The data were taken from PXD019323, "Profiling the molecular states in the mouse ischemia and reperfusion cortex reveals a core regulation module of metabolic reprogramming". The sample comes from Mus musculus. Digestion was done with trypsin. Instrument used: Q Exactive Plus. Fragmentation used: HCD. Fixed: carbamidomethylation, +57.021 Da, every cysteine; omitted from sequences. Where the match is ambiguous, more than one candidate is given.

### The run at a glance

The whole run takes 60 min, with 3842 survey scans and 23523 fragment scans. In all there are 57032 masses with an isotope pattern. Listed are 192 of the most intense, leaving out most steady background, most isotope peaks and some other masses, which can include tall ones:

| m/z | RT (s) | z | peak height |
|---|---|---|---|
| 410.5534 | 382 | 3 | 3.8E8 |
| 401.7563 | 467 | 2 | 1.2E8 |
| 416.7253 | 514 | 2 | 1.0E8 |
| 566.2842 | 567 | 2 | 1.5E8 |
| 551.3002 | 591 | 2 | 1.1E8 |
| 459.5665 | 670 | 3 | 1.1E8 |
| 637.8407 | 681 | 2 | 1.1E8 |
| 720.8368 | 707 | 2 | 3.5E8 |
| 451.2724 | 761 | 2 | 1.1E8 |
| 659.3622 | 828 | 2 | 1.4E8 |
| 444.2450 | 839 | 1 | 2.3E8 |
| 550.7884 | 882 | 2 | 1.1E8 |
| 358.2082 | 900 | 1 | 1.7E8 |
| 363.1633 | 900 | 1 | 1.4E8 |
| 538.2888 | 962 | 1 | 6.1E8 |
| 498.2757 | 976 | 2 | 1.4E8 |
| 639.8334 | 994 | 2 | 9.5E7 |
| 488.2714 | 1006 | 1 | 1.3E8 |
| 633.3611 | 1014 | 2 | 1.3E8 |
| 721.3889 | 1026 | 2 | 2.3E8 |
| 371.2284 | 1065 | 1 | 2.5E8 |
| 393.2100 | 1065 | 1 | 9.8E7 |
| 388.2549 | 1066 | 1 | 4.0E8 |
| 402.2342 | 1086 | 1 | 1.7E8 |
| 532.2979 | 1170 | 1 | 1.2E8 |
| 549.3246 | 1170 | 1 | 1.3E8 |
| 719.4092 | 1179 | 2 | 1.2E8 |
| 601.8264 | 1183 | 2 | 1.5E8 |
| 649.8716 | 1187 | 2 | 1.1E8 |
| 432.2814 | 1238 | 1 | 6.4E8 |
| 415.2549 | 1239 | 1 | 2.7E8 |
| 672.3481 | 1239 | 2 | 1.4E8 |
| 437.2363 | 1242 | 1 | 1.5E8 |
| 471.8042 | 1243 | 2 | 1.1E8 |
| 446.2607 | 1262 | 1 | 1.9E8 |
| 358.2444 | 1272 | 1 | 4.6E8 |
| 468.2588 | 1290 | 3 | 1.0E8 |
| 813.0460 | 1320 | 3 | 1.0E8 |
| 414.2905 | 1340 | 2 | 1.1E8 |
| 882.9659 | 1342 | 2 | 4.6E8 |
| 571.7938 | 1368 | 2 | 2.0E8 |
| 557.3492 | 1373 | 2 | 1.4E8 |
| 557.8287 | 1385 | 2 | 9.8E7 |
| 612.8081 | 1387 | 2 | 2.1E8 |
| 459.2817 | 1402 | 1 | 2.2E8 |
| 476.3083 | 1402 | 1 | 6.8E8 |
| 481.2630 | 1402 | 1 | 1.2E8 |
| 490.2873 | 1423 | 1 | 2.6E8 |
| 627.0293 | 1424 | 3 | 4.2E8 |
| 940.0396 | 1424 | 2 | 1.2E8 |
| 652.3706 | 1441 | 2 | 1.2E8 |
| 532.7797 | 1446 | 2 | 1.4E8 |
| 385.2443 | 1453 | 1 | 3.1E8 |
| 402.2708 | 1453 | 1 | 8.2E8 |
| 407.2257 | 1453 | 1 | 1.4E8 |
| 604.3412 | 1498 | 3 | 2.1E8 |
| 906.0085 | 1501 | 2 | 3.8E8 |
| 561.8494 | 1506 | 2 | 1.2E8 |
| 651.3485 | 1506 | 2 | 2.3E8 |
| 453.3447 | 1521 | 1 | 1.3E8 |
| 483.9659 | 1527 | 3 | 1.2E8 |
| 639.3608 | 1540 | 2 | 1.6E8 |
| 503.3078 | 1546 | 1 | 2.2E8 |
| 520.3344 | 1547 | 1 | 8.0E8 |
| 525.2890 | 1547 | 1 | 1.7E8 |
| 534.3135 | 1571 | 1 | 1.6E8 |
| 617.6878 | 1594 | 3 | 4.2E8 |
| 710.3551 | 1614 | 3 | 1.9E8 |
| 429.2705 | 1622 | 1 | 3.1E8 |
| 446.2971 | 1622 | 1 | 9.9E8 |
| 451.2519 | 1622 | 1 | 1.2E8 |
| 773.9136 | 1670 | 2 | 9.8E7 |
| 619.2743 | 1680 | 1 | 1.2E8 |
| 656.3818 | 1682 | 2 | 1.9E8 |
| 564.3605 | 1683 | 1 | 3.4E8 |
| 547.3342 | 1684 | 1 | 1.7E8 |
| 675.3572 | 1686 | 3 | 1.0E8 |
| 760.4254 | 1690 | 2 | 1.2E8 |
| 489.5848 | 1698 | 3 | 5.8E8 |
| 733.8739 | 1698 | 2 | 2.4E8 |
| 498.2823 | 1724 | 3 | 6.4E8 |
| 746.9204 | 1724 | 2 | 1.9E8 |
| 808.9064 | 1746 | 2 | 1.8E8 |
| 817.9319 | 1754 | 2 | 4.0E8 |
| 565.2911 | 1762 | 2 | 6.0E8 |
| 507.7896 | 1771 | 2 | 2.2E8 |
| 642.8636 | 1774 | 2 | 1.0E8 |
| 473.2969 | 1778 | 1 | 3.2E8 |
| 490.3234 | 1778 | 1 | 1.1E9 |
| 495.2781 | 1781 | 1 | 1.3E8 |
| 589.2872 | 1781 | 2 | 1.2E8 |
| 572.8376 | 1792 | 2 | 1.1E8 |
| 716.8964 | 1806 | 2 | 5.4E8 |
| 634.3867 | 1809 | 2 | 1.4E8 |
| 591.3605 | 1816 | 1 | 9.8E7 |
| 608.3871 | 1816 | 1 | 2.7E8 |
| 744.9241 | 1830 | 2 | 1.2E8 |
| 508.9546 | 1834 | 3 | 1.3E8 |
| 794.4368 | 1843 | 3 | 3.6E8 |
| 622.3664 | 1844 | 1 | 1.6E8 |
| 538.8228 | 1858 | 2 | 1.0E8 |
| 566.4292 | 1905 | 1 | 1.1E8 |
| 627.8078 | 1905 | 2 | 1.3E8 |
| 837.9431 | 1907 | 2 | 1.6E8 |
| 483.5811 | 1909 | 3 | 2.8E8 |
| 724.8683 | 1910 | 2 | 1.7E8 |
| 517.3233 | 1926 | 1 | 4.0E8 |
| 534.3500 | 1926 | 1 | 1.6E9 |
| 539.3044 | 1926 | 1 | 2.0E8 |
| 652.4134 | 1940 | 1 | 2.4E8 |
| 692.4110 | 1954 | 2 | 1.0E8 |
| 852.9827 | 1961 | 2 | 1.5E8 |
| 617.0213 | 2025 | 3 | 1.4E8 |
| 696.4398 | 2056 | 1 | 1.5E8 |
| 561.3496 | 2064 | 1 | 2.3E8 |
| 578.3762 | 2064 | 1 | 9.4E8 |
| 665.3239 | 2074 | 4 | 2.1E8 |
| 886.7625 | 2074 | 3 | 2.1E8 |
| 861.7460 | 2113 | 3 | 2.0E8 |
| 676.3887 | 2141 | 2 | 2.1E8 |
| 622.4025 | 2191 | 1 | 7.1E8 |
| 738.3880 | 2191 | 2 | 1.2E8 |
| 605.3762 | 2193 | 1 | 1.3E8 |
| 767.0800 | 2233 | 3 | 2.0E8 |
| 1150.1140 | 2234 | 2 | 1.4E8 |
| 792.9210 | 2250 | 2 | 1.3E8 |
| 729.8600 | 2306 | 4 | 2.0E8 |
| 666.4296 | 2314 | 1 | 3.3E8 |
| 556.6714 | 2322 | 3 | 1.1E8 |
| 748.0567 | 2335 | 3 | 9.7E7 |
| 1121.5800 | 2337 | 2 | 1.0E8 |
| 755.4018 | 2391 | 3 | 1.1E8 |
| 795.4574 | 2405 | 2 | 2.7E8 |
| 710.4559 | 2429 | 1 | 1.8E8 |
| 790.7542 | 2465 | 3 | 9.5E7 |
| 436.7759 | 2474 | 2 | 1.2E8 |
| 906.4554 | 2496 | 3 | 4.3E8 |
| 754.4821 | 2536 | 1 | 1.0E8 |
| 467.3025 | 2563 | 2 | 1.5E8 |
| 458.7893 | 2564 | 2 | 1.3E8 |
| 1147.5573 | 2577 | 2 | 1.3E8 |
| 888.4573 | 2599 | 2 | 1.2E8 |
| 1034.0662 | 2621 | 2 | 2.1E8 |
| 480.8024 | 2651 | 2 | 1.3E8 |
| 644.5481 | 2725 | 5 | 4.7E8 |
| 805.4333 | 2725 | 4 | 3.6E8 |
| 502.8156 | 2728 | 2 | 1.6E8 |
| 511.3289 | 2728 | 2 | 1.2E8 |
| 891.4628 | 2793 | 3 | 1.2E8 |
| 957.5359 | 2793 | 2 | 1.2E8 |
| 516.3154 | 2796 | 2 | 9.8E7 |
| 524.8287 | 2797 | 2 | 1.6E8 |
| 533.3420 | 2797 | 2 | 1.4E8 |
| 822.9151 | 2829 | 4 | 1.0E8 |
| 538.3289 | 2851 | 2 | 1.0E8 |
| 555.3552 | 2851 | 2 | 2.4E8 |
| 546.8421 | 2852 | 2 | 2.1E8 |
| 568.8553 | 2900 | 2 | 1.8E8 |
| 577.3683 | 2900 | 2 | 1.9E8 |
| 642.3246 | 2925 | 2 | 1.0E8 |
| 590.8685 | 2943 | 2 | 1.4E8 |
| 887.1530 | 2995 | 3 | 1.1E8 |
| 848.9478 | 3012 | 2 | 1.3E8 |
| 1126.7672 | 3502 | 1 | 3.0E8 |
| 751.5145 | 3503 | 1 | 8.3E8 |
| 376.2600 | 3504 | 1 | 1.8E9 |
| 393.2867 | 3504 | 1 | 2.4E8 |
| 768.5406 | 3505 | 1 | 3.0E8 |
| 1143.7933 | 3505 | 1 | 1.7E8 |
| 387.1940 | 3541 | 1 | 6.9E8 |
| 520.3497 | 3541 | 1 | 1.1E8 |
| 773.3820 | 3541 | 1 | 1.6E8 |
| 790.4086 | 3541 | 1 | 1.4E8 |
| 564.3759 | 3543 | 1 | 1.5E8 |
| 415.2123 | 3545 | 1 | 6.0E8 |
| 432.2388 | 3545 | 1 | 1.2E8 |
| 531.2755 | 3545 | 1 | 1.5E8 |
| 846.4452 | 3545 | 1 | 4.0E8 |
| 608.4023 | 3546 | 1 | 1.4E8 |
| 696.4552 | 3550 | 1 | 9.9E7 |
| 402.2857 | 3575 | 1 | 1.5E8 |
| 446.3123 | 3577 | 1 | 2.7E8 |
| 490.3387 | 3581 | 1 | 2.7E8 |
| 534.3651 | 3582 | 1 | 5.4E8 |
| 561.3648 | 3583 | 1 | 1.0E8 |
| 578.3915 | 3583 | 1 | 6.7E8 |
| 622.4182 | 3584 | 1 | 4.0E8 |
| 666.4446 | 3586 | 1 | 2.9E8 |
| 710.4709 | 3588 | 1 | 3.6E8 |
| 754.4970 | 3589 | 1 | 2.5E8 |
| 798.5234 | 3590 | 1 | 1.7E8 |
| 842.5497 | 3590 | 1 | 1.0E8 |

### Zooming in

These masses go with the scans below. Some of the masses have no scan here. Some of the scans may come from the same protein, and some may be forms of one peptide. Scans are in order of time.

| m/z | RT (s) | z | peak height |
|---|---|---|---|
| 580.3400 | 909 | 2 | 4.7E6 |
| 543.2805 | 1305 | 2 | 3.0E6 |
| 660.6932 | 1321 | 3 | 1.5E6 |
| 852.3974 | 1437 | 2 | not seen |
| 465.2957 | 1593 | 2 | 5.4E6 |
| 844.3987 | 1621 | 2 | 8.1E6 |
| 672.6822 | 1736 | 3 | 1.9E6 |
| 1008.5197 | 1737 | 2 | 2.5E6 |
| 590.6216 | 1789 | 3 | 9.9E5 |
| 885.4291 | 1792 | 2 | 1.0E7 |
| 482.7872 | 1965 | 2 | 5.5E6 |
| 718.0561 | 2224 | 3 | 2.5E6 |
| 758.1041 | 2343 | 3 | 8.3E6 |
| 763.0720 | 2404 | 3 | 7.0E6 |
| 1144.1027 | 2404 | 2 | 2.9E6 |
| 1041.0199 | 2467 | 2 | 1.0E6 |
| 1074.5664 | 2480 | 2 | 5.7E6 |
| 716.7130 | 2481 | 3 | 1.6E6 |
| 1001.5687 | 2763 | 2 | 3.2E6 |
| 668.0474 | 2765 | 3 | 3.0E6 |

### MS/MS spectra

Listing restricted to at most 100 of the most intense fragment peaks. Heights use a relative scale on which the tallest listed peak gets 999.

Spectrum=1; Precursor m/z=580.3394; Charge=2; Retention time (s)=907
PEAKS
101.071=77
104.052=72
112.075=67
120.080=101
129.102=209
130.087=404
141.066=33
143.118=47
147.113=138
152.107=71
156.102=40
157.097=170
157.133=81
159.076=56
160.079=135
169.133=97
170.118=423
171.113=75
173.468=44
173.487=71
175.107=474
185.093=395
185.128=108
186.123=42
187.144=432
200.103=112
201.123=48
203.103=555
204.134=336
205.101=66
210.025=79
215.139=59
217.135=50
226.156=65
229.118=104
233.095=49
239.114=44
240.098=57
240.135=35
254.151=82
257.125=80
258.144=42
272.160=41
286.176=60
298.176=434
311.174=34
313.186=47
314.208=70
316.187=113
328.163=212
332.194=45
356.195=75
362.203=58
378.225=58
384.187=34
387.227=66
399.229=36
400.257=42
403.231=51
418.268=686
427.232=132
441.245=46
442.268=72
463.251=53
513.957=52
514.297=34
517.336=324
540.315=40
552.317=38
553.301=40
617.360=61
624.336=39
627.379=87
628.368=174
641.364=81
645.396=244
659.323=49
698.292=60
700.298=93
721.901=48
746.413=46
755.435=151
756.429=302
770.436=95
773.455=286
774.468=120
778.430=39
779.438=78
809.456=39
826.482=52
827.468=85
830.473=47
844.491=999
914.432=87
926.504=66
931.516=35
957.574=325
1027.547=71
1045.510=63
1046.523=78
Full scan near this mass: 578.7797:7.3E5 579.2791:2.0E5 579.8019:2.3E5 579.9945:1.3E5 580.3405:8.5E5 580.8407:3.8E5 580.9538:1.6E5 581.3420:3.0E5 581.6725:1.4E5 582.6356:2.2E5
Annotation: 147.113 is y_1; 204.134 is y_2; 418.268 is y_3; 517.336 is y_4; 645.396 is y_5; 773.455 is y_6; 844.491 is y_7; 957.574 is y_8; 203.103 is b_2; 316.187 is b_3; 387.227 is b_4; 129.102 is y_1-18; 130.087 is y_1-17; 186.123 is y_2-18; 400.257 is y_3-18; 628.368 is y_5-17; 756.429 is y_6-17; 827.468 is y_7-17; 185.093 is b_2-18; 298.176 is b_3-18; 175.107 is a_2; 157.133 is internal IA-28; 185.128 is internal IA; 187.144 is internal TI-28; 200.103 is internal AQ; 215.139 is internal TI; 257.125 is internal QQ; 272.160 is internal K(+86.04)G; 286.176 is internal TIA; 313.186 is internal IAQ; 314.208 is internal VK(+86.04); 328.163 is internal AQQ; 356.195 is internal QQV; 427.232 is internal AQQV; 441.245 is internal IAQQ; 442.268 is internal QVK(+86.04); 101.071 is immonium Q
Candidate: TTIAQQVK(+86.04)GK (confidence 90%)

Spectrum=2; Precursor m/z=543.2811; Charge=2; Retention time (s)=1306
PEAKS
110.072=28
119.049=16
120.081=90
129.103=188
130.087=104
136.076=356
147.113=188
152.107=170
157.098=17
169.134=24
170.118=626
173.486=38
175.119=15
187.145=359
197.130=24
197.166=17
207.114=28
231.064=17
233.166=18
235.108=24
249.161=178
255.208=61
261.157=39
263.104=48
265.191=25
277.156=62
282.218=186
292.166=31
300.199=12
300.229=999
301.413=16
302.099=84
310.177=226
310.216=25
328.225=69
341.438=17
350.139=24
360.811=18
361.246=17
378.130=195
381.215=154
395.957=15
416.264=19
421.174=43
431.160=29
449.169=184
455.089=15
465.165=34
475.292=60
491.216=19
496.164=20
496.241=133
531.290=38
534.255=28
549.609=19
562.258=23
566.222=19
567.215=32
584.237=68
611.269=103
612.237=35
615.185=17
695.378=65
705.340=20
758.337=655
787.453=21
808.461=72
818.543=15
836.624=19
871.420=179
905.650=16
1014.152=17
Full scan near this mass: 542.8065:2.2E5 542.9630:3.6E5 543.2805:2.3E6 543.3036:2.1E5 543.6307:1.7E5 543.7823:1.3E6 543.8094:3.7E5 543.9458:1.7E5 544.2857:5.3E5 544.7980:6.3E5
Annotation: 147.113 is y_1; 310.177 is y_2; 381.215 is y_3; 496.241 is y_4; 611.269 is y_5; 758.337 is y_6; 871.420 is y_7; 328.225 is b_2; 475.292 is b_3; 705.340 is b_5; 129.103 is y_1-18; 130.087 is y_1-17; 292.166 is y_2-18; 310.216 is b_2-18; 187.145 is a_1; 300.229 is a_2; 207.114 is internal AY-28; 235.108 is internal AY; 263.104 is internal FD; 302.099 is internal DDA; 378.130 is internal FDD; 449.169 is internal FDDA; 465.165 is internal DDAY; 491.216 is internal IFDD; 120.081 is immonium F; 136.076 is immonium Y
Candidate: K(+86.04)IFDDAYK (confidence 90%)

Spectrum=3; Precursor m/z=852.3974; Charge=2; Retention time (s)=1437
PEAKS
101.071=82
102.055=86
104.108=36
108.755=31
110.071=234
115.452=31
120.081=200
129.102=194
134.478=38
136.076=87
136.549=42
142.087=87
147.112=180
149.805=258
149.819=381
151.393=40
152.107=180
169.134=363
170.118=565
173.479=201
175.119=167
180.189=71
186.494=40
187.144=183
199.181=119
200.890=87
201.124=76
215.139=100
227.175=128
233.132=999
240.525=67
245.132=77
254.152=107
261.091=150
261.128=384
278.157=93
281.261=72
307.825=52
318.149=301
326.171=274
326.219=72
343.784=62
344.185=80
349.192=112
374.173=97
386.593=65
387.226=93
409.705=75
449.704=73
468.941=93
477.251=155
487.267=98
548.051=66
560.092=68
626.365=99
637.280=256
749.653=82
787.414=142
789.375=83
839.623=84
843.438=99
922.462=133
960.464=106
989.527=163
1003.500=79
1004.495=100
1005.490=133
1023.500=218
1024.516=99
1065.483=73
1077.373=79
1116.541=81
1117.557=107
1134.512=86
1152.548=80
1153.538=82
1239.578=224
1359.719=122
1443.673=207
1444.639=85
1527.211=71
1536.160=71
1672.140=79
Annotation: 147.112 is y_1; 278.157 is y_2; 349.192 is y_3; 477.251 is y_4; 637.280 is y_5; 922.462 is y_7; 1023.500 is y_8; 1152.548 is y_9; 1239.578 is y_10; 1443.673 is y_12; 261.128 is b_2; 318.149 is b_3; 129.102 is y_1-18; 1005.490 is y_8-18; 1134.512 is y_9-18; 254.152 is b_3-64; 233.132 is a_2; 387.226 is internal TAK(+86.04); 101.071 is immonium Q; 102.055 is immonium E; 120.081 is immonium F
Candidate: M(+15.99)IGFSETAK(+86.04)CQAMK (confidence 90%)

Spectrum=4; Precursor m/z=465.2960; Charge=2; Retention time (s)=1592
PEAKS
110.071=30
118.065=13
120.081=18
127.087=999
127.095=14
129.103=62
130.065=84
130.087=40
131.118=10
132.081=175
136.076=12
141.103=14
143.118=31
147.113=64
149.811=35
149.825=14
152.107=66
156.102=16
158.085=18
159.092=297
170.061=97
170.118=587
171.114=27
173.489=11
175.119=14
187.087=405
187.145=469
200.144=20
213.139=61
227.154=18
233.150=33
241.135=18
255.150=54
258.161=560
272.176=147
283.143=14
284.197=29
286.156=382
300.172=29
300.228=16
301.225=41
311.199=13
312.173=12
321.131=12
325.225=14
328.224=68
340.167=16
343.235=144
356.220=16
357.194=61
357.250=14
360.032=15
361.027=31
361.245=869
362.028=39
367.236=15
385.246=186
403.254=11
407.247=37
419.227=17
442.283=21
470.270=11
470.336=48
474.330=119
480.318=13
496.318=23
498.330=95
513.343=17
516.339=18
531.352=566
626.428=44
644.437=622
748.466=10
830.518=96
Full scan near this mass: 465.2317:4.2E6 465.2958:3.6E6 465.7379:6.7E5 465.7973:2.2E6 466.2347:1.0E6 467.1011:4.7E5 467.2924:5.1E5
Annotation: 147.113 is y_1; 361.245 is y_2; 474.330 is y_3; 531.352 is y_4; 644.437 is y_5; 830.518 is y_6; 286.156 is b_2; 129.103 is y_1-18; 130.087 is y_1-17; 343.235 is y_2-18; 513.343 is y_4-18; 407.247 is y_6-17^2; 258.161 is a_2; 143.118 is internal IG-28; 171.114 is internal IG; 272.176 is internal WI-28; 284.197 is internal IGI; 300.172 is internal WI; 300.228 is internal IK(+86.04)-28; 328.224 is internal IK(+86.04); 357.194 is internal WIG; 385.246 is internal GIK(+86.04); 498.330 is internal IGIK(+86.04); 159.092 is immonium W
Candidate: VWIGIK(+86.04)K (confidence 90%)

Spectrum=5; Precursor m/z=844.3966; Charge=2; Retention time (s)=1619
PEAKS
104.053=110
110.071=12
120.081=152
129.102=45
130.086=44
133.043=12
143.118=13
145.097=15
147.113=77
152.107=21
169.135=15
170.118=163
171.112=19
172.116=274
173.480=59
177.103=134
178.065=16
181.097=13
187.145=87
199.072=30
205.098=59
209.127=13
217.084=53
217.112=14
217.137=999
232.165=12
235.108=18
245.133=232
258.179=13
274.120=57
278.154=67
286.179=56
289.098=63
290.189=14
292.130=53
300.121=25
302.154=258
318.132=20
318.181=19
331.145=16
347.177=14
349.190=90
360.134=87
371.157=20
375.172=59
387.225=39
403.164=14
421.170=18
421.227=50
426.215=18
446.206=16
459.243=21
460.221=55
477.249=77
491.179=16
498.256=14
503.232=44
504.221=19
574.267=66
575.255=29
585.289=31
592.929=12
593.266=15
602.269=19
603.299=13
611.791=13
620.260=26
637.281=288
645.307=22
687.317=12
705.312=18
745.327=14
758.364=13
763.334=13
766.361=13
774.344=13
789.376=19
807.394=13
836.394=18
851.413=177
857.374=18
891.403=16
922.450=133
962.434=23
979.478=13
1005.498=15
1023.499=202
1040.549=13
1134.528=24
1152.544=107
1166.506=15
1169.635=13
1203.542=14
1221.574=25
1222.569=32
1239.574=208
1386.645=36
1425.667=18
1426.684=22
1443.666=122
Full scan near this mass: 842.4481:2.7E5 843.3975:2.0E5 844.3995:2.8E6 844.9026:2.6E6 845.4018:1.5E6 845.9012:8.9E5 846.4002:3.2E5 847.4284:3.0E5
Relative to scan 3, this peptide measures about 16.00 Da lighter. The peaks in common include scan 3's y_3, y_4, y_5, y_7, y_8, y_9, y_10 and y_12. Moved by the same mass: that scan's b_2 to 245.133, b_3 to 302.154.
Annotation: 147.113 is y_1; 278.154 is y_2; 349.190 is y_3; 477.249 is y_4; 637.281 is y_5; 851.413 is y_6; 922.450 is y_7; 1023.499 is y_8; 1152.544 is y_9; 1239.574 is y_10; 1386.645 is y_11; 1443.666 is y_12; 245.133 is b_2; 302.154 is b_3; 129.102 is y_1-18; 130.086 is y_1-17; 459.243 is y_4-18; 460.221 is y_4-17; 620.260 is y_5-17; 1134.528 is y_9-18; 1221.574 is y_10-18; 1425.667 is y_12-18; 217.137 is a_2; 143.118 is internal IG-28; 171.112 is internal IG; 177.103 is internal GF-28; 199.072 is internal SE-18; 205.098 is internal GF; 217.084 is internal SE; 235.108 is internal FS; 274.120 is internal GFS-18; 286.179 is internal AK(+86.04); 289.098 is internal CQ; 292.130 is internal GFS; 300.121 is internal SET-18; 318.132 is internal SET; 318.181 is internal IGF; 331.145 is internal QAM; 347.177 is internal K(+86.04)C-28; 360.134 is internal CQA; 375.172 is internal K(+86.04)C; 387.225 is internal TAK(+86.04); 421.170 is internal GFSE; 446.206 is internal AK(+86.04)C; 491.179 is internal CQAM; 503.232 is internal K(+86.04)CQ; 574.267 is internal AK(+86.04)CQ; 104.053 is immonium M; 120.081 is immonium F; 133.043 is immonium C(cam); 1222.569 is y_10-18 13C
Candidate: MIGFSETAK(+86.04)CQAMK (confidence 90%)

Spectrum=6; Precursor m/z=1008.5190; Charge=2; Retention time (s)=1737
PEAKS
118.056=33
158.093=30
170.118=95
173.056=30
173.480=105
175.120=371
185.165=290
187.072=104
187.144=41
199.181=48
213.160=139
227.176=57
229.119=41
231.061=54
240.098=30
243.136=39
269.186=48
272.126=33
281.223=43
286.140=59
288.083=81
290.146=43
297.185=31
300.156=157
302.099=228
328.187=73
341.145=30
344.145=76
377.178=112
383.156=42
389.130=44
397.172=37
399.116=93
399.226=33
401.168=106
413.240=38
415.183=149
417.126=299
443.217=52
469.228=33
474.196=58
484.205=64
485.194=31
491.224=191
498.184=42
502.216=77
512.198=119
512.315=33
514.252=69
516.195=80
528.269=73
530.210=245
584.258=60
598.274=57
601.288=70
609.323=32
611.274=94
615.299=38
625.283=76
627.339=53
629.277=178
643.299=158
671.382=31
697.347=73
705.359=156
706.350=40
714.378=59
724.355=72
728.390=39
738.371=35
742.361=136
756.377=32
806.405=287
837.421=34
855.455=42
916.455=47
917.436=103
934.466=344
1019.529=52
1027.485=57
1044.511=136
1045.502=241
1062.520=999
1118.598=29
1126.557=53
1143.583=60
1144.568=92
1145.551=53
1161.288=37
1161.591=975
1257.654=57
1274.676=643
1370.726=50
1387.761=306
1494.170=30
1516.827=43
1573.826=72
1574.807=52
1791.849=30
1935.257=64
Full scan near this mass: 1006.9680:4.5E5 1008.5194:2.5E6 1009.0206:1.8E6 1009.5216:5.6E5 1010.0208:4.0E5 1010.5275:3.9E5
Annotation: 175.120 is y_1; 290.146 is y_2; 377.178 is y_3; 491.224 is y_4; 705.359 is y_5; 806.405 is y_6; 934.466 is y_7; 1062.520 is y_8; 1161.591 is y_9; 1274.676 is y_10; 1387.761 is y_11; 1573.826 is y_13; 213.160 is b_2; 328.187 is b_3; 443.217 is b_4; 629.277 is b_6; 742.361 is b_7; 855.455 is b_8; 158.093 is y_1-17; 474.196 is y_4-17; 916.455 is y_7-18; 917.436 is y_7-17; 1044.511 is y_8-18; 1045.502 is y_8-17; 1143.583 is y_9-18; 1144.568 is y_9-17; 1257.654 is y_10-17; 1370.726 is y_11-17; 611.274 is b_6-18; 724.355 is b_7-18; 185.165 is a_2; 601.288 is a_6; 173.056 is internal DG; 187.072 is internal GE; 199.181 is internal LL-28; 227.176 is internal LL; 229.119 is internal LD; 231.061 is internal DD; 243.136 is internal EL; 288.083 is internal DDG; 300.156 is internal GEL; 302.099 is internal DGE; 344.145 is internal LDD; 401.168 is internal LDDG; 413.240 is internal GELL; 415.183 is internal DGEL; 417.126 is internal DDGE
Candidate: VLDDGELLVQQTK(+86.04)NSDR (confidence 90%)

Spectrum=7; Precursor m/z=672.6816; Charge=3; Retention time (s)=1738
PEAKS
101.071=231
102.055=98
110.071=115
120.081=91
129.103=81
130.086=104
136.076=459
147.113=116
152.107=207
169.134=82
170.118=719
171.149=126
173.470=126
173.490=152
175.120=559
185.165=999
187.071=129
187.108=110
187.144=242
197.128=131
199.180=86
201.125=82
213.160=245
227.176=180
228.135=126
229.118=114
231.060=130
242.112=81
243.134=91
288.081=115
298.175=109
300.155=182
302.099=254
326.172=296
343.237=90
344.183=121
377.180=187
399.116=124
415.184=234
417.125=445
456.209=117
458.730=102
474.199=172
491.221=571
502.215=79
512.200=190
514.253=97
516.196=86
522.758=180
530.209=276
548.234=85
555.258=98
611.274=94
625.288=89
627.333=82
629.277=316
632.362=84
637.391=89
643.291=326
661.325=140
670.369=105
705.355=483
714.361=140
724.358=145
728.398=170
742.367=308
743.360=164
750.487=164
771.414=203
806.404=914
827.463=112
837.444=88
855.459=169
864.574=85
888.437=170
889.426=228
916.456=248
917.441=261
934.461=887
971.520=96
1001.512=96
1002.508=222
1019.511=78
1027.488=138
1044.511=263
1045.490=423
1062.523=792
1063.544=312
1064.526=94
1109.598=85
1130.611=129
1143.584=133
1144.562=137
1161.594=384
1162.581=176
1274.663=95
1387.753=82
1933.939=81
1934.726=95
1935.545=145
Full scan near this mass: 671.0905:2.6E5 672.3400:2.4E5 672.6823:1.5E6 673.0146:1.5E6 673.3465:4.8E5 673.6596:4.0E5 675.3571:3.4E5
Same neutral mass as scan 6, in a different charge state and at about the same time. Shared peaks include scan 6's y_4, y_5, y_6, y_7, y_8, y_9, y_10 and y_11.
Annotation: 175.120 is y_1; 377.180 is y_3; 491.221 is y_4; 705.355 is y_5; 806.404 is y_6; 934.461 is y_7; 1062.523 is y_8; 1161.594 is y_9; 1274.663 is y_10; 1387.753 is y_11; 213.160 is b_2; 629.277 is b_6; 742.367 is b_7; 855.459 is b_8; 474.199 is y_4-17; 916.456 is y_7-18; 917.441 is y_7-17; 458.730 is y_7-18^2; 1044.511 is y_8-18; 1045.490 is y_8-17; 522.758 is y_8-18^2; 1143.584 is y_9-18; 1144.562 is y_9-17; 611.274 is b_6-18; 724.358 is b_7-18; 837.444 is b_8-18; 185.165 is a_2; 187.071 is internal GE; 199.180 is internal LL-28; 201.125 is internal LD-28; 227.176 is internal LL; 228.135 is internal VQ; 229.118 is internal LD; 231.060 is internal DD; 243.134 is internal EL; 288.081 is internal DDG; 300.155 is internal GEL; 302.099 is internal DGE; 415.184 is internal DGEL; 417.125 is internal DDGE; 101.071 is immonium Q; 102.055 is immonium E
Candidate: VLDDGELLVQQTK(+86.04)NSDR (confidence 90%)

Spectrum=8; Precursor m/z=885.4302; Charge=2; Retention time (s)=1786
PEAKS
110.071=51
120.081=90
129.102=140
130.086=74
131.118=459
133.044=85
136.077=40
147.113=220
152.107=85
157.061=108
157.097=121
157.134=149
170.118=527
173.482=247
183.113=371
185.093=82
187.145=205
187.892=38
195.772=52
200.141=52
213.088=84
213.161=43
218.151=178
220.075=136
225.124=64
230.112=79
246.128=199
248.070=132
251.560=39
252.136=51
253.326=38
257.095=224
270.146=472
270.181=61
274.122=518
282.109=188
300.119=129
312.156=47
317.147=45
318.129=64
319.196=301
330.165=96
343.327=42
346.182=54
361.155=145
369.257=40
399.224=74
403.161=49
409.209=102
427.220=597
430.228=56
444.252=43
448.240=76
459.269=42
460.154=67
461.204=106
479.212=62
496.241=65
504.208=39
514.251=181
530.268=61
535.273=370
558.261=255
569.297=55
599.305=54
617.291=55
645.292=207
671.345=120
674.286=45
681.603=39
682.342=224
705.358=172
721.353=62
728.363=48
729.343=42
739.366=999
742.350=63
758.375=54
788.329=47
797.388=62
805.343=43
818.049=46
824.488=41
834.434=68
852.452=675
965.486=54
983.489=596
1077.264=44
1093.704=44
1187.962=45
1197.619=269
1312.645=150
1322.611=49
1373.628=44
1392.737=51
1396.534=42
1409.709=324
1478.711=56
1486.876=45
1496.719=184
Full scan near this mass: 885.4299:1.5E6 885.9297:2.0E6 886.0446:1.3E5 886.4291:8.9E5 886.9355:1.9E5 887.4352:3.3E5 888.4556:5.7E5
Annotation: 147.113 is y_1; 218.151 is y_2; 319.196 is y_3; 448.240 is y_4; 535.273 is y_5; 682.342 is y_6; 739.366 is y_7; 852.452 is y_8; 983.489 is y_9; 1197.619 is y_10; 599.305 is y_10^2; 1312.645 is y_11; 1409.709 is y_12; 705.358 is y_12^2; 1496.719 is y_13; 274.122 is b_2; 361.155 is b_3; 1322.611 is b_11; 129.102 is y_1-18; 130.086 is y_1-17; 200.141 is y_2-18; 430.228 is y_4-18; 721.353 is y_7-18; 834.434 is y_8-18; 965.486 is y_9-18; 1478.711 is y_13-18; 246.128 is a_2; 157.097 is internal SP-28; 185.093 is internal SP; 213.088 is internal PD; 220.075 is internal CS-28; 248.070 is internal CS; 282.109 is internal SPD-18; 300.119 is internal SPD; 318.129 is internal SET; 330.165 is internal DK(+86.04); 346.182 is internal K(+86.04)M; 427.220 is internal PDK(+86.04); 460.154 is internal CSPD; 461.204 is internal DK(+86.04)M; 514.251 is internal SPDK(+86.04); 558.261 is internal PDK(+86.04)M; 671.345 is internal PDK(+86.04)MI; 728.363 is internal PDK(+86.04)MIG; 120.081 is immonium F; 133.044 is immonium C(cam)
Candidate: ICSPDK(+86.04)MIGFSETAK (confidence 90%)

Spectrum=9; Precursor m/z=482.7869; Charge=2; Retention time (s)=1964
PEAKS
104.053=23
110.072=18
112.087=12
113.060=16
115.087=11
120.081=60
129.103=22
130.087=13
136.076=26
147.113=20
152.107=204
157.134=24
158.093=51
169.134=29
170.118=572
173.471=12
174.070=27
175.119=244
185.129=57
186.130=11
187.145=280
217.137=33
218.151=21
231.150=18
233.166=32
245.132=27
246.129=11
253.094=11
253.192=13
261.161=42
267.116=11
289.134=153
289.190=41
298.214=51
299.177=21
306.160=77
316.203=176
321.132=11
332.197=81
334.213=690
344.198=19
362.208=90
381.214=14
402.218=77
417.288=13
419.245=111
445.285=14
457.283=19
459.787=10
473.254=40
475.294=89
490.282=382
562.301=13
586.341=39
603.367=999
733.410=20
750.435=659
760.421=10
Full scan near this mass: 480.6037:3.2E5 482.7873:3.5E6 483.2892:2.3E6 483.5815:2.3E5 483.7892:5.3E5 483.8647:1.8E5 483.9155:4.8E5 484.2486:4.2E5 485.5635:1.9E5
Annotation: 175.119 is y_1; 306.160 is y_2; 419.245 is y_3; 490.282 is y_4; 603.367 is y_5; 750.435 is y_6; 362.208 is b_2; 475.294 is b_3; 158.093 is y_1-17; 289.134 is y_2-17; 402.218 is y_3-17; 473.254 is y_4-17; 586.341 is y_5-17; 733.410 is y_6-17; 344.198 is b_2-18; 457.283 is b_3-18; 187.145 is a_1; 334.213 is a_2; 157.134 is internal LA-28; 185.129 is internal LA; 217.137 is internal LM-28; 233.166 is internal FL-28; 245.132 is internal LM; 261.161 is internal FL; 298.214 is internal LAL; 332.197 is internal FLA; 445.285 is internal FLAL; 104.053 is immonium M; 112.087 is immonium R-17; 120.081 is immonium F
Candidate: K(+86.04)FLALMR (confidence 90%)

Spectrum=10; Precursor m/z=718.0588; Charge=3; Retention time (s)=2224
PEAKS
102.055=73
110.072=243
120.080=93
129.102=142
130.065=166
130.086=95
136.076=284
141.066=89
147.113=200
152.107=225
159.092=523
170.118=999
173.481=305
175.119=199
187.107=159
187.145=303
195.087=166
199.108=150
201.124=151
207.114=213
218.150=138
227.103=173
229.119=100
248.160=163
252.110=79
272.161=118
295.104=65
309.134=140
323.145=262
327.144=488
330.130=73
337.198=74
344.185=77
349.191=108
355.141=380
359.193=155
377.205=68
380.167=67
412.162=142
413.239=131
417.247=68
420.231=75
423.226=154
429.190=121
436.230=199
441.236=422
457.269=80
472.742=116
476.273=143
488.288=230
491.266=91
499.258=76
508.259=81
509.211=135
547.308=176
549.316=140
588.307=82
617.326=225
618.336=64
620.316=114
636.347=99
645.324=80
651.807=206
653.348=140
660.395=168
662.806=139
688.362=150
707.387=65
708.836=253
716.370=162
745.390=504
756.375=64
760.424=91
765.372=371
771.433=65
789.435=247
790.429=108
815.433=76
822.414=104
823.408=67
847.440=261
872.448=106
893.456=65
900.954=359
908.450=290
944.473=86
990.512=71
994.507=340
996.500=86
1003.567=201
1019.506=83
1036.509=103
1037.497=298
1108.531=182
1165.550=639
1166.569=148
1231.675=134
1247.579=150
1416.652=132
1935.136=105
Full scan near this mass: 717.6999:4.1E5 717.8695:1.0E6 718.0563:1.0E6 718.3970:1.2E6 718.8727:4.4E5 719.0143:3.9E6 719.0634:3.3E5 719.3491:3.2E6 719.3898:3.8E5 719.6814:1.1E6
Annotation: 147.113 is y_1; 248.160 is y_2; 377.205 is y_3; 476.273 is y_4; 547.308 is y_5; 660.395 is y_6; 789.435 is y_7; 1003.567 is y_8; 1231.675 is y_10; 195.087 is b_2; 323.145 is b_3; 436.230 is b_4; 549.316 is b_5; 636.347 is b_6; 707.387 is b_7; 822.414 is b_8; 1036.509 is b_10; 129.102 is y_1-18; 130.086 is y_1-17; 359.193 is y_3-18; 771.433 is y_7-18; 618.336 is b_6-18; 944.473 is b_17-17^2; 994.507 is b_18-18^2; 272.161 is internal LSA; 330.130 is internal DVD; 413.239 is internal ELAV; 457.269 is internal IK(+86.04)E; 102.055 is immonium E; 110.072 is immonium H
Candidate: GHQLLSADVDIK(+86.04)ELAVETK (confidence 90%)

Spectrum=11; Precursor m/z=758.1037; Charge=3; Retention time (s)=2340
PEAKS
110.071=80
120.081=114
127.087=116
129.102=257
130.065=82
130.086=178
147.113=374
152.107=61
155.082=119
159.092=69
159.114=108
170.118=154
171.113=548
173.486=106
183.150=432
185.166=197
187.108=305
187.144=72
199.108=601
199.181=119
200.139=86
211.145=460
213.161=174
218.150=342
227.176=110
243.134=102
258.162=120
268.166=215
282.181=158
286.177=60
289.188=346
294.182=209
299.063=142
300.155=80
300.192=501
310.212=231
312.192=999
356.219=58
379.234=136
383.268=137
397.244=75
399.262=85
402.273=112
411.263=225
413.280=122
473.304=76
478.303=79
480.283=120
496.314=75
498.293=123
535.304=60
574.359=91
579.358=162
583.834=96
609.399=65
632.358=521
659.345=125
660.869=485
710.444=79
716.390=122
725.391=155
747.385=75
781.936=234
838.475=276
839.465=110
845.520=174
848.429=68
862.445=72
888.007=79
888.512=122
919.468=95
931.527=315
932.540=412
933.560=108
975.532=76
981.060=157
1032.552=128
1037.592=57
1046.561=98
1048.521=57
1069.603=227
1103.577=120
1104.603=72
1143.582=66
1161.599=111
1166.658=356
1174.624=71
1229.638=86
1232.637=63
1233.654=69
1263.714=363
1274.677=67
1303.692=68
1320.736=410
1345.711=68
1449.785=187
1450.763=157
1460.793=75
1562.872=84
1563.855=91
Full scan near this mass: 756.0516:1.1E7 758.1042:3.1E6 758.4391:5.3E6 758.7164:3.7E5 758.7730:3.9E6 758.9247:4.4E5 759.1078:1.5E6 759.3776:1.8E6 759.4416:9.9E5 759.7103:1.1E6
Annotation: 147.113 is y_1; 218.150 is y_2; 289.188 is y_3; 402.273 is y_4; 473.304 is y_5; 574.359 is y_6; 845.520 is y_8; 932.540 is y_9; 1069.603 is y_10; 535.304 is y_10^2; 1166.658 is y_11; 583.834 is y_11^2; 1263.714 is y_12; 632.358 is y_12^2; 1320.736 is y_13; 660.869 is y_13^2; 1449.785 is y_14; 725.391 is y_14^2; 1562.872 is y_15; 781.936 is y_15^2; 838.475 is y_16^2; 888.007 is y_17^2; 931.527 is y_18^2; 981.060 is y_19^2; 1037.592 is y_20^2; 199.108 is b_2; 312.192 is b_3; 411.263 is b_4; 498.293 is b_5; 710.444 is b_7; 129.102 is y_1-18; 130.086 is y_1-17; 200.139 is y_2-18; 1303.692 is y_13-17; 716.390 is y_14-18^2; 294.182 is b_3-18; 480.283 is b_5-18; 579.358 is b_6-18; 171.113 is a_2; 383.268 is a_4; 127.087 is internal GP-28; 155.082 is internal GP; 159.114 is internal VS-28; 183.150 is internal PL-28; 185.166 is internal LV-28; 187.108 is internal VS; 199.181 is internal LL-28; 211.145 is internal PL; 213.161 is internal LV; 227.176 is internal LL; 243.134 is internal LE; 268.166 is internal VSV-18; 282.181 is internal LVS-18; 286.177 is internal VSV; 300.155 is internal LEG; 300.192 is internal LVS; 310.212 is internal PLV; 356.219 is internal LLE; 397.244 is internal PLVS; 399.262 is internal LVSV; 413.280 is internal SVLL; 496.314 is internal PLVSV; 609.399 is internal PLVSVL; 110.071 is immonium H; 888.512 is y_17^2 13C
Candidate: TPLVSVLLEGPPHSGK(+86.04)TALAAK (confidence 85%)

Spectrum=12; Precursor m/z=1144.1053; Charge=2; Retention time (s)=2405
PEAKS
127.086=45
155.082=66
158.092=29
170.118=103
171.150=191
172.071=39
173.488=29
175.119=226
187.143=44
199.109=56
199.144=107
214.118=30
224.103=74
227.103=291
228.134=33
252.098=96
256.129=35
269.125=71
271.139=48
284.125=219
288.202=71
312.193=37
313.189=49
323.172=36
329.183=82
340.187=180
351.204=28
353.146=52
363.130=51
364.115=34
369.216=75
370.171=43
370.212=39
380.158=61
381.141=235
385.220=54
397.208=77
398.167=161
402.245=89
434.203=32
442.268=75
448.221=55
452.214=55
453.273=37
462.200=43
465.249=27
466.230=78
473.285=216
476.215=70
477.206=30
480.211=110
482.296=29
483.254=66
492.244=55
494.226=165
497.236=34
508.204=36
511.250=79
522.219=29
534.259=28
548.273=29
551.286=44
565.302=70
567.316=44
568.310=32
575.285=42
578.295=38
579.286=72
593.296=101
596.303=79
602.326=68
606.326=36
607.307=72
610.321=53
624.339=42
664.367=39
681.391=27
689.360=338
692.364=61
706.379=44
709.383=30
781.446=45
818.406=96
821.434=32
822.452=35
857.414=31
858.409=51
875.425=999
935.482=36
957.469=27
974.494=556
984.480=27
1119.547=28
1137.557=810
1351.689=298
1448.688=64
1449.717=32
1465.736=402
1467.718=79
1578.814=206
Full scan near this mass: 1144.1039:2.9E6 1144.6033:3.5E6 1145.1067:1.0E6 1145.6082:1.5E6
Annotation: 175.119 is y_1; 288.202 is y_2; 402.245 is y_3; 473.285 is y_4; 602.326 is y_5; 689.360 is y_6; 818.406 is y_7; 875.425 is y_8; 974.494 is y_9; 1137.557 is y_10; 1351.689 is y_11; 1465.736 is y_12; 1578.814 is y_13; 199.144 is b_2; 313.189 is b_3; 370.212 is b_4; 596.303 is b_6; 709.383 is b_7; 158.092 is y_1-17; 385.220 is y_3-17; 857.414 is y_8-18; 957.469 is y_9-17; 1119.547 is y_10-18; 578.295 is b_6-18; 579.286 is b_6-17; 692.364 is b_7-17; 567.316 is b_10-17^2; 171.150 is a_2; 568.310 is a_6; 681.391 is a_7; 127.086 is internal GP-28; 155.082 is internal GP; 172.071 is internal NG; 199.109 is internal PE-28; 214.118 is internal VN; 227.103 is internal PE; 228.134 is internal LN; 269.125 is internal NGP; 271.139 is internal VNG; 284.125 is internal GPE; 329.183 is internal NK(+86.04); 340.187 is internal PEI; 397.208 is internal GPEI; 398.167 is internal NGPE; 442.268 is internal LNK(+86.04); 453.273 is internal PEIL; 492.244 is internal NK(+86.04)Y; 781.446 is internal PEILNK(+86.04)
Candidate: VVNGPEILNK(+86.04)YVGESEANIR (confidence 90%)

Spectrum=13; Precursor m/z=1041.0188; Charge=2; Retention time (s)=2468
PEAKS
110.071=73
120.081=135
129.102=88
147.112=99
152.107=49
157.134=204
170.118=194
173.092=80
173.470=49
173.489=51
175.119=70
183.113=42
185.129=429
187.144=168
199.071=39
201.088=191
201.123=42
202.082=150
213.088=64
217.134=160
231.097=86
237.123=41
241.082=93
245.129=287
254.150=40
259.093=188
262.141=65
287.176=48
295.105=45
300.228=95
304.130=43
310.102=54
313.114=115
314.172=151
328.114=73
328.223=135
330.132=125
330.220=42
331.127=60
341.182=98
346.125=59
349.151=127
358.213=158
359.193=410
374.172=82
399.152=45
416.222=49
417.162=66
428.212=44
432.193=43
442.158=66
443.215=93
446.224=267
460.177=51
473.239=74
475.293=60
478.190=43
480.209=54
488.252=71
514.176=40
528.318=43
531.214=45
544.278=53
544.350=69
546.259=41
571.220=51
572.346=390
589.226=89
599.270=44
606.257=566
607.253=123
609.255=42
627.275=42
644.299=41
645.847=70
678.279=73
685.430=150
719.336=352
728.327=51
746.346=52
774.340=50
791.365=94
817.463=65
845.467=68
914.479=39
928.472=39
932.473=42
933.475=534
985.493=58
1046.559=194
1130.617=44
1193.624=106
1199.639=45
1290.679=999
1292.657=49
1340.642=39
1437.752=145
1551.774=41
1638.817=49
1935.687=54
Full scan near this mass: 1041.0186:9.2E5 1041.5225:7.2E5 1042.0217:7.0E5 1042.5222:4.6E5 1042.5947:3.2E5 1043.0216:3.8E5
Annotation: 147.112 is y_1; 262.141 is y_2; 359.193 is y_3; 446.224 is y_4; 606.257 is y_5; 719.336 is y_6; 933.475 is y_7; 1046.559 is y_8; 1193.624 is y_9; 1290.679 is y_10; 645.847 is y_10^2; 1437.752 is y_11; 1551.774 is y_12; 1638.817 is y_13; 185.129 is b_2; 314.172 is b_3; 443.215 is b_4; 644.299 is b_6; 791.365 is b_7; 129.102 is y_1-18; 341.182 is y_3-18; 428.212 is y_4-18; 589.226 is y_5-17; 774.340 is b_7-17; 157.134 is a_2; 173.092 is internal AE-28; 201.088 is internal AE; 202.082 is internal SN; 213.088 is internal PD; 217.134 is internal FP-28; 231.097 is internal EE-28; 241.082 is internal EE-18; 245.129 is internal FP; 259.093 is internal EE; 300.228 is internal IK(+86.04)-28; 313.114 is internal ESN-18; 328.114 is internal EES-18; 328.223 is internal IK(+86.04); 330.132 is internal AEE; 331.127 is internal ESN; 346.125 is internal EES; 349.151 is internal SNF; 358.213 is internal PFI; 417.162 is internal AEES; 475.293 is internal FIK(+86.04); 488.252 is internal K(+86.04)IC; 572.346 is internal PFIK(+86.04); 685.430 is internal PFIK(+86.04)I; 845.467 is internal PFIK(+86.04)IC; 120.081 is immonium F
Candidate: IAEESNFPFIK(+86.04)ICSPDK (confidence 90%)

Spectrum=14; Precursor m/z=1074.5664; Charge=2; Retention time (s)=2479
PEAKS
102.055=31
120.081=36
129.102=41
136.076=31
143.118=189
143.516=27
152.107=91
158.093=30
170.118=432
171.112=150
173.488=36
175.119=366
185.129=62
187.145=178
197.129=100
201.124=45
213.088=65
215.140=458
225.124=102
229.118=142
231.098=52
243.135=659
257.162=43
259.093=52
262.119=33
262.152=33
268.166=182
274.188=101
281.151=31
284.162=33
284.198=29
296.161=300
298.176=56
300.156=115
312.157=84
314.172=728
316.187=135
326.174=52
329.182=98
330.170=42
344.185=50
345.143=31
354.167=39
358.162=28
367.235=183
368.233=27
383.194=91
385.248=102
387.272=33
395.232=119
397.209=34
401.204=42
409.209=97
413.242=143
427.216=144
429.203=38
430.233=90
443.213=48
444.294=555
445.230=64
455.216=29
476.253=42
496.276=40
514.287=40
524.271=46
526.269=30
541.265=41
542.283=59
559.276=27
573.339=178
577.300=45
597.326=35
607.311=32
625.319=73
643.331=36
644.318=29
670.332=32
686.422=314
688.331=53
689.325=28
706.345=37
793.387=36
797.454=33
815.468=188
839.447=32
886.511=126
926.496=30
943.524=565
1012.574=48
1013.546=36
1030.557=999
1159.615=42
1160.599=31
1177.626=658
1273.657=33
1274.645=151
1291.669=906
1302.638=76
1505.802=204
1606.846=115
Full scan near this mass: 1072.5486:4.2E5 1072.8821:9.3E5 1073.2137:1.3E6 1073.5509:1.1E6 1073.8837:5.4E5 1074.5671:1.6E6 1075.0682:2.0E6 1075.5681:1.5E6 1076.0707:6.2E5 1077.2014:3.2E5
Annotation: 175.119 is y_1; 274.188 is y_2; 387.272 is y_3; 444.294 is y_4; 573.339 is y_5; 686.422 is y_6; 815.468 is y_7; 886.511 is y_8; 943.524 is y_9; 1030.557 is y_10; 1177.626 is y_11; 1291.669 is y_12; 1505.802 is y_13; 1606.846 is y_14; 243.135 is b_2; 314.172 is b_3; 413.242 is b_4; 542.283 is b_5; 643.331 is b_6; 158.093 is y_1-17; 257.162 is y_2-17; 797.454 is y_7-18; 926.496 is y_9-17; 1159.615 is y_11-18; 1160.599 is y_11-17; 1273.657 is y_12-18; 1274.645 is y_12-17; 225.124 is b_2-18; 296.161 is b_3-18; 395.232 is b_4-18; 524.271 is b_5-18; 625.319 is b_6-18; 839.447 is b_7-18; 102.055 is a_1; 215.140 is a_2; 385.248 is a_4; 514.287 is a_5; 143.118 is internal AV-28; 171.112 is internal AV; 185.129 is internal LA; 201.124 is internal VE-28; 213.088 is internal ET-18; 229.118 is internal VE; 231.098 is internal ET; 262.119 is internal NF; 284.198 is internal LAV; 298.176 is internal TK(+86.04)-18; 300.156 is internal AVE; 316.187 is internal TK(+86.04); 329.182 is internal K(+86.04)N; 345.143 is internal SGAE; 401.204 is internal AVET; 429.203 is internal ELEG; 430.233 is internal TK(+86.04)N; 443.213 is internal AELE; 445.230 is internal ETK(+86.04); 476.253 is internal K(+86.04)NF; 559.276 is internal ETK(+86.04)N; 577.300 is internal TK(+86.04)NF; 120.081 is immonium F
Candidate: ELAVETK(+86.04)NFSGAELEGLVR (confidence 90%)

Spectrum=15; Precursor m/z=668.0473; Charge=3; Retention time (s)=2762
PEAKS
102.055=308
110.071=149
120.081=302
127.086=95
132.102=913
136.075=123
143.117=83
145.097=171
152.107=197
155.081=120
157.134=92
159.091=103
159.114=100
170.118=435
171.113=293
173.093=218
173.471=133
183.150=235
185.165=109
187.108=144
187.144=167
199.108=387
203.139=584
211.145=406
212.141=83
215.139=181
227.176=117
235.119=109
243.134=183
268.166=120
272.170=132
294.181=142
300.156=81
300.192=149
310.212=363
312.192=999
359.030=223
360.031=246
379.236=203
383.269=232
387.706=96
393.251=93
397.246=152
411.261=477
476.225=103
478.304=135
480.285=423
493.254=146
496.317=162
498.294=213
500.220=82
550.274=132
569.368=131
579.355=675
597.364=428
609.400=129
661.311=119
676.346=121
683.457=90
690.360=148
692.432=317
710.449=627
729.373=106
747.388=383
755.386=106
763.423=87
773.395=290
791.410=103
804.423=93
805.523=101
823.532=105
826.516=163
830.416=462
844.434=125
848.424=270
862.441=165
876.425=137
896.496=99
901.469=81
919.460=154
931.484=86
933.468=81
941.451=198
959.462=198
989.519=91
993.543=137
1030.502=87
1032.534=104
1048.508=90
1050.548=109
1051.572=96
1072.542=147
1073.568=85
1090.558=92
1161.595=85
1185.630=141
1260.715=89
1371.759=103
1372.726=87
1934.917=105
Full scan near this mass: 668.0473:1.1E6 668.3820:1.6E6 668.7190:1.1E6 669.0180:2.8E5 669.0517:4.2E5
Against scan 11, this peptide measures about 270.17 Da lighter. Recurring here: scan 11's b_2, b_3, b_4, b_5 and b_7. Moved by the same mass: that scan's y_4 to 132.102 (y_1 here), y_5 to 203.139 (y_2 here), y_11 to 896.496 (y_8 here), y_12 to 993.543 (y_9 here).
Annotation: 132.102 is y_1; 203.139 is y_2; 896.496 is y_8; 993.543 is y_9; 199.108 is b_2; 312.192 is b_3; 411.261 is b_4; 498.294 is b_5; 597.364 is b_6; 710.449 is b_7; 823.532 is b_8; 1161.595 is y_11-18; 294.181 is b_3-18; 393.251 is b_4-18; 480.285 is b_5-18; 579.355 is b_6-18; 692.432 is b_7-18; 805.523 is b_8-18; 171.113 is a_2; 383.269 is a_4; 569.368 is a_6; 300.156 is internal LEG; 300.192 is internal LVS; 310.212 is internal PLV; 397.246 is internal PLVS; 476.225 is internal PPHSG; 496.317 is internal PLVSV; 609.400 is internal PLVSVL; 690.360 is internal PPHSGK(+86.04); 102.055 is immonium E; 110.071 is immonium H
Candidate: TPLVSVLLEGPPHSGK(+86.04)TAL (confidence 90%)

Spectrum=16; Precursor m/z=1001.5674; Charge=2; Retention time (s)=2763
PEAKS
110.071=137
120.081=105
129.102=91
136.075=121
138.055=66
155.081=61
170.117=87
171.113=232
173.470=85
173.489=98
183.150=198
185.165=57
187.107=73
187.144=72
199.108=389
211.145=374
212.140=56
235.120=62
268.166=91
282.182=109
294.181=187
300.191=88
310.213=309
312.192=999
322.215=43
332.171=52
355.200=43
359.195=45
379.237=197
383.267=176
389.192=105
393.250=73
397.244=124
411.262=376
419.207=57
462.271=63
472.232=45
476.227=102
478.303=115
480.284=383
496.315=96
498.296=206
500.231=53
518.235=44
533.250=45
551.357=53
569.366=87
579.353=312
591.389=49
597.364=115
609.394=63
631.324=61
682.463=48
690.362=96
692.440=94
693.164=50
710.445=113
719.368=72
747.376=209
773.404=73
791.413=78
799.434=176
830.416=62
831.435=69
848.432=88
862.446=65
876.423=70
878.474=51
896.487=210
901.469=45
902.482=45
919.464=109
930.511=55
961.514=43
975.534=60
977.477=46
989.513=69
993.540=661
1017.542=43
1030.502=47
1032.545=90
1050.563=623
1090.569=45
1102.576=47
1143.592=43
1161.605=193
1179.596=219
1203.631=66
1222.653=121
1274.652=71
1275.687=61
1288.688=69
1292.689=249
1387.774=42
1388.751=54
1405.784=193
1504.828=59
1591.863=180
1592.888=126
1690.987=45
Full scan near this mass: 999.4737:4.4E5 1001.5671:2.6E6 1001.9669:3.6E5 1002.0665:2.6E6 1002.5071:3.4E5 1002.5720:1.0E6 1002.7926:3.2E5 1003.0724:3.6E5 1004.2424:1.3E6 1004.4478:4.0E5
The same neutral mass as scan 15, at another charge and at about the same time. The peaks in common include scan 15's b_2, b_3, b_4, b_5, b_6, b_7, y_8 and y_9.
Annotation: 799.434 is y_7; 896.487 is y_8; 993.540 is y_9; 1050.563 is y_10; 1179.596 is y_11; 1292.689 is y_12; 1405.784 is y_13; 1504.828 is y_14; 1591.863 is y_15; 199.108 is b_2; 312.192 is b_3; 411.262 is b_4; 498.296 is b_5; 597.364 is b_6; 710.445 is b_7; 878.474 is y_8-18; 975.534 is y_9-18; 1032.545 is y_10-18; 1161.605 is y_11-18; 1387.774 is y_13-18; 1388.751 is y_13-17; 294.181 is b_3-18; 393.250 is b_4-18; 480.284 is b_5-18; 579.353 is b_6-18; 692.440 is b_7-18; 171.113 is a_2; 383.267 is a_4; 569.366 is a_6; 155.081 is internal GP; 183.150 is internal PL-28; 187.107 is internal VS; 211.145 is internal PL; 235.120 is internal PH; 282.182 is internal LVS-18; 300.191 is internal LVS; 310.213 is internal PLV; 332.171 is internal PPH; 359.195 is internal SGK(+86.04); 389.192 is internal GPPH; 397.244 is internal PLVS; 419.207 is internal PPHS; 476.227 is internal PPHSG; 496.315 is internal PLVSV; 690.362 is internal PPHSGK(+86.04); 110.071 is immonium H
Candidate: TPLVSVLLEGPPHSGK(+86.04)TAL (confidence 90%)

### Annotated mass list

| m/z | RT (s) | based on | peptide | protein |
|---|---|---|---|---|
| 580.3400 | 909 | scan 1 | TTIAQQVK(+86.04)GK | Nsf |
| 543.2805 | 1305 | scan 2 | K(+86.04)IFDDAYK | Nsf |
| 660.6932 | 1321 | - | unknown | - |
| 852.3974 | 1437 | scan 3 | M(+15.99)IGFSETAK(+86.04)CQAMK | Nsf |
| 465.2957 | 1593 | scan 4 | VWIGIK(+86.04)K | Nsf |
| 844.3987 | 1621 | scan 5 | MIGFSETAK(+86.04)CQAMK | Nsf |
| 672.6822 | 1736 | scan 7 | VLDDGELLVQQTK(+86.04)NSDR | Nsf |
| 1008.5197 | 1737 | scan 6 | VLDDGELLVQQTK(+86.04)NSDR | Nsf |
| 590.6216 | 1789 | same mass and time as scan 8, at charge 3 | ICSPDK(+86.04)MIGFSETAK | Nsf |
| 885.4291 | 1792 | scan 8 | ICSPDK(+86.04)MIGFSETAK | Nsf |
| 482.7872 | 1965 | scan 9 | K(+86.04)FLALMR | Nsf |
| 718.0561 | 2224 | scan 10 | GHQLLSADVDIK(+86.04)ELAVETK | Nsf |
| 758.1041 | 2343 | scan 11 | TPLVSVLLEGPPHSGK(+86.04)TALAAK | Nsf |
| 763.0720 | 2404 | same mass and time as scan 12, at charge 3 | VVNGPEILNK(+86.04)YVGESEANIR | Nsf |
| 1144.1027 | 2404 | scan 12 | VVNGPEILNK(+86.04)YVGESEANIR | Nsf |
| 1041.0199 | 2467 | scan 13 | IAEESNFPFIK(+86.04)ICSPDK | Nsf |
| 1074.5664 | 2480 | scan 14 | ELAVETK(+86.04)NFSGAELEGLVR | Nsf |
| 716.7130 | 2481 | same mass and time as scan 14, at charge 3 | ELAVETK(+86.04)NFSGAELEGLVR | Nsf |
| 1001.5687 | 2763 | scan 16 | TPLVSVLLEGPPHSGK(+86.04)TAL | Nsf |
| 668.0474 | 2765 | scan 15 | TPLVSVLLEGPPHSGK(+86.04)TAL | Nsf |

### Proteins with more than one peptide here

- Scans 1, 2, 3, 4, 5, 6, 7, 8, 9, 10, 11, 12, 13, 14, 15 and 16: 13 peptides of Vesicle-fusing ATPase (Nsf, P46460). These scans cover residues 284-303, 416-446, 517-594, 692-701, 703-709 and 728-734 of its 744 residues.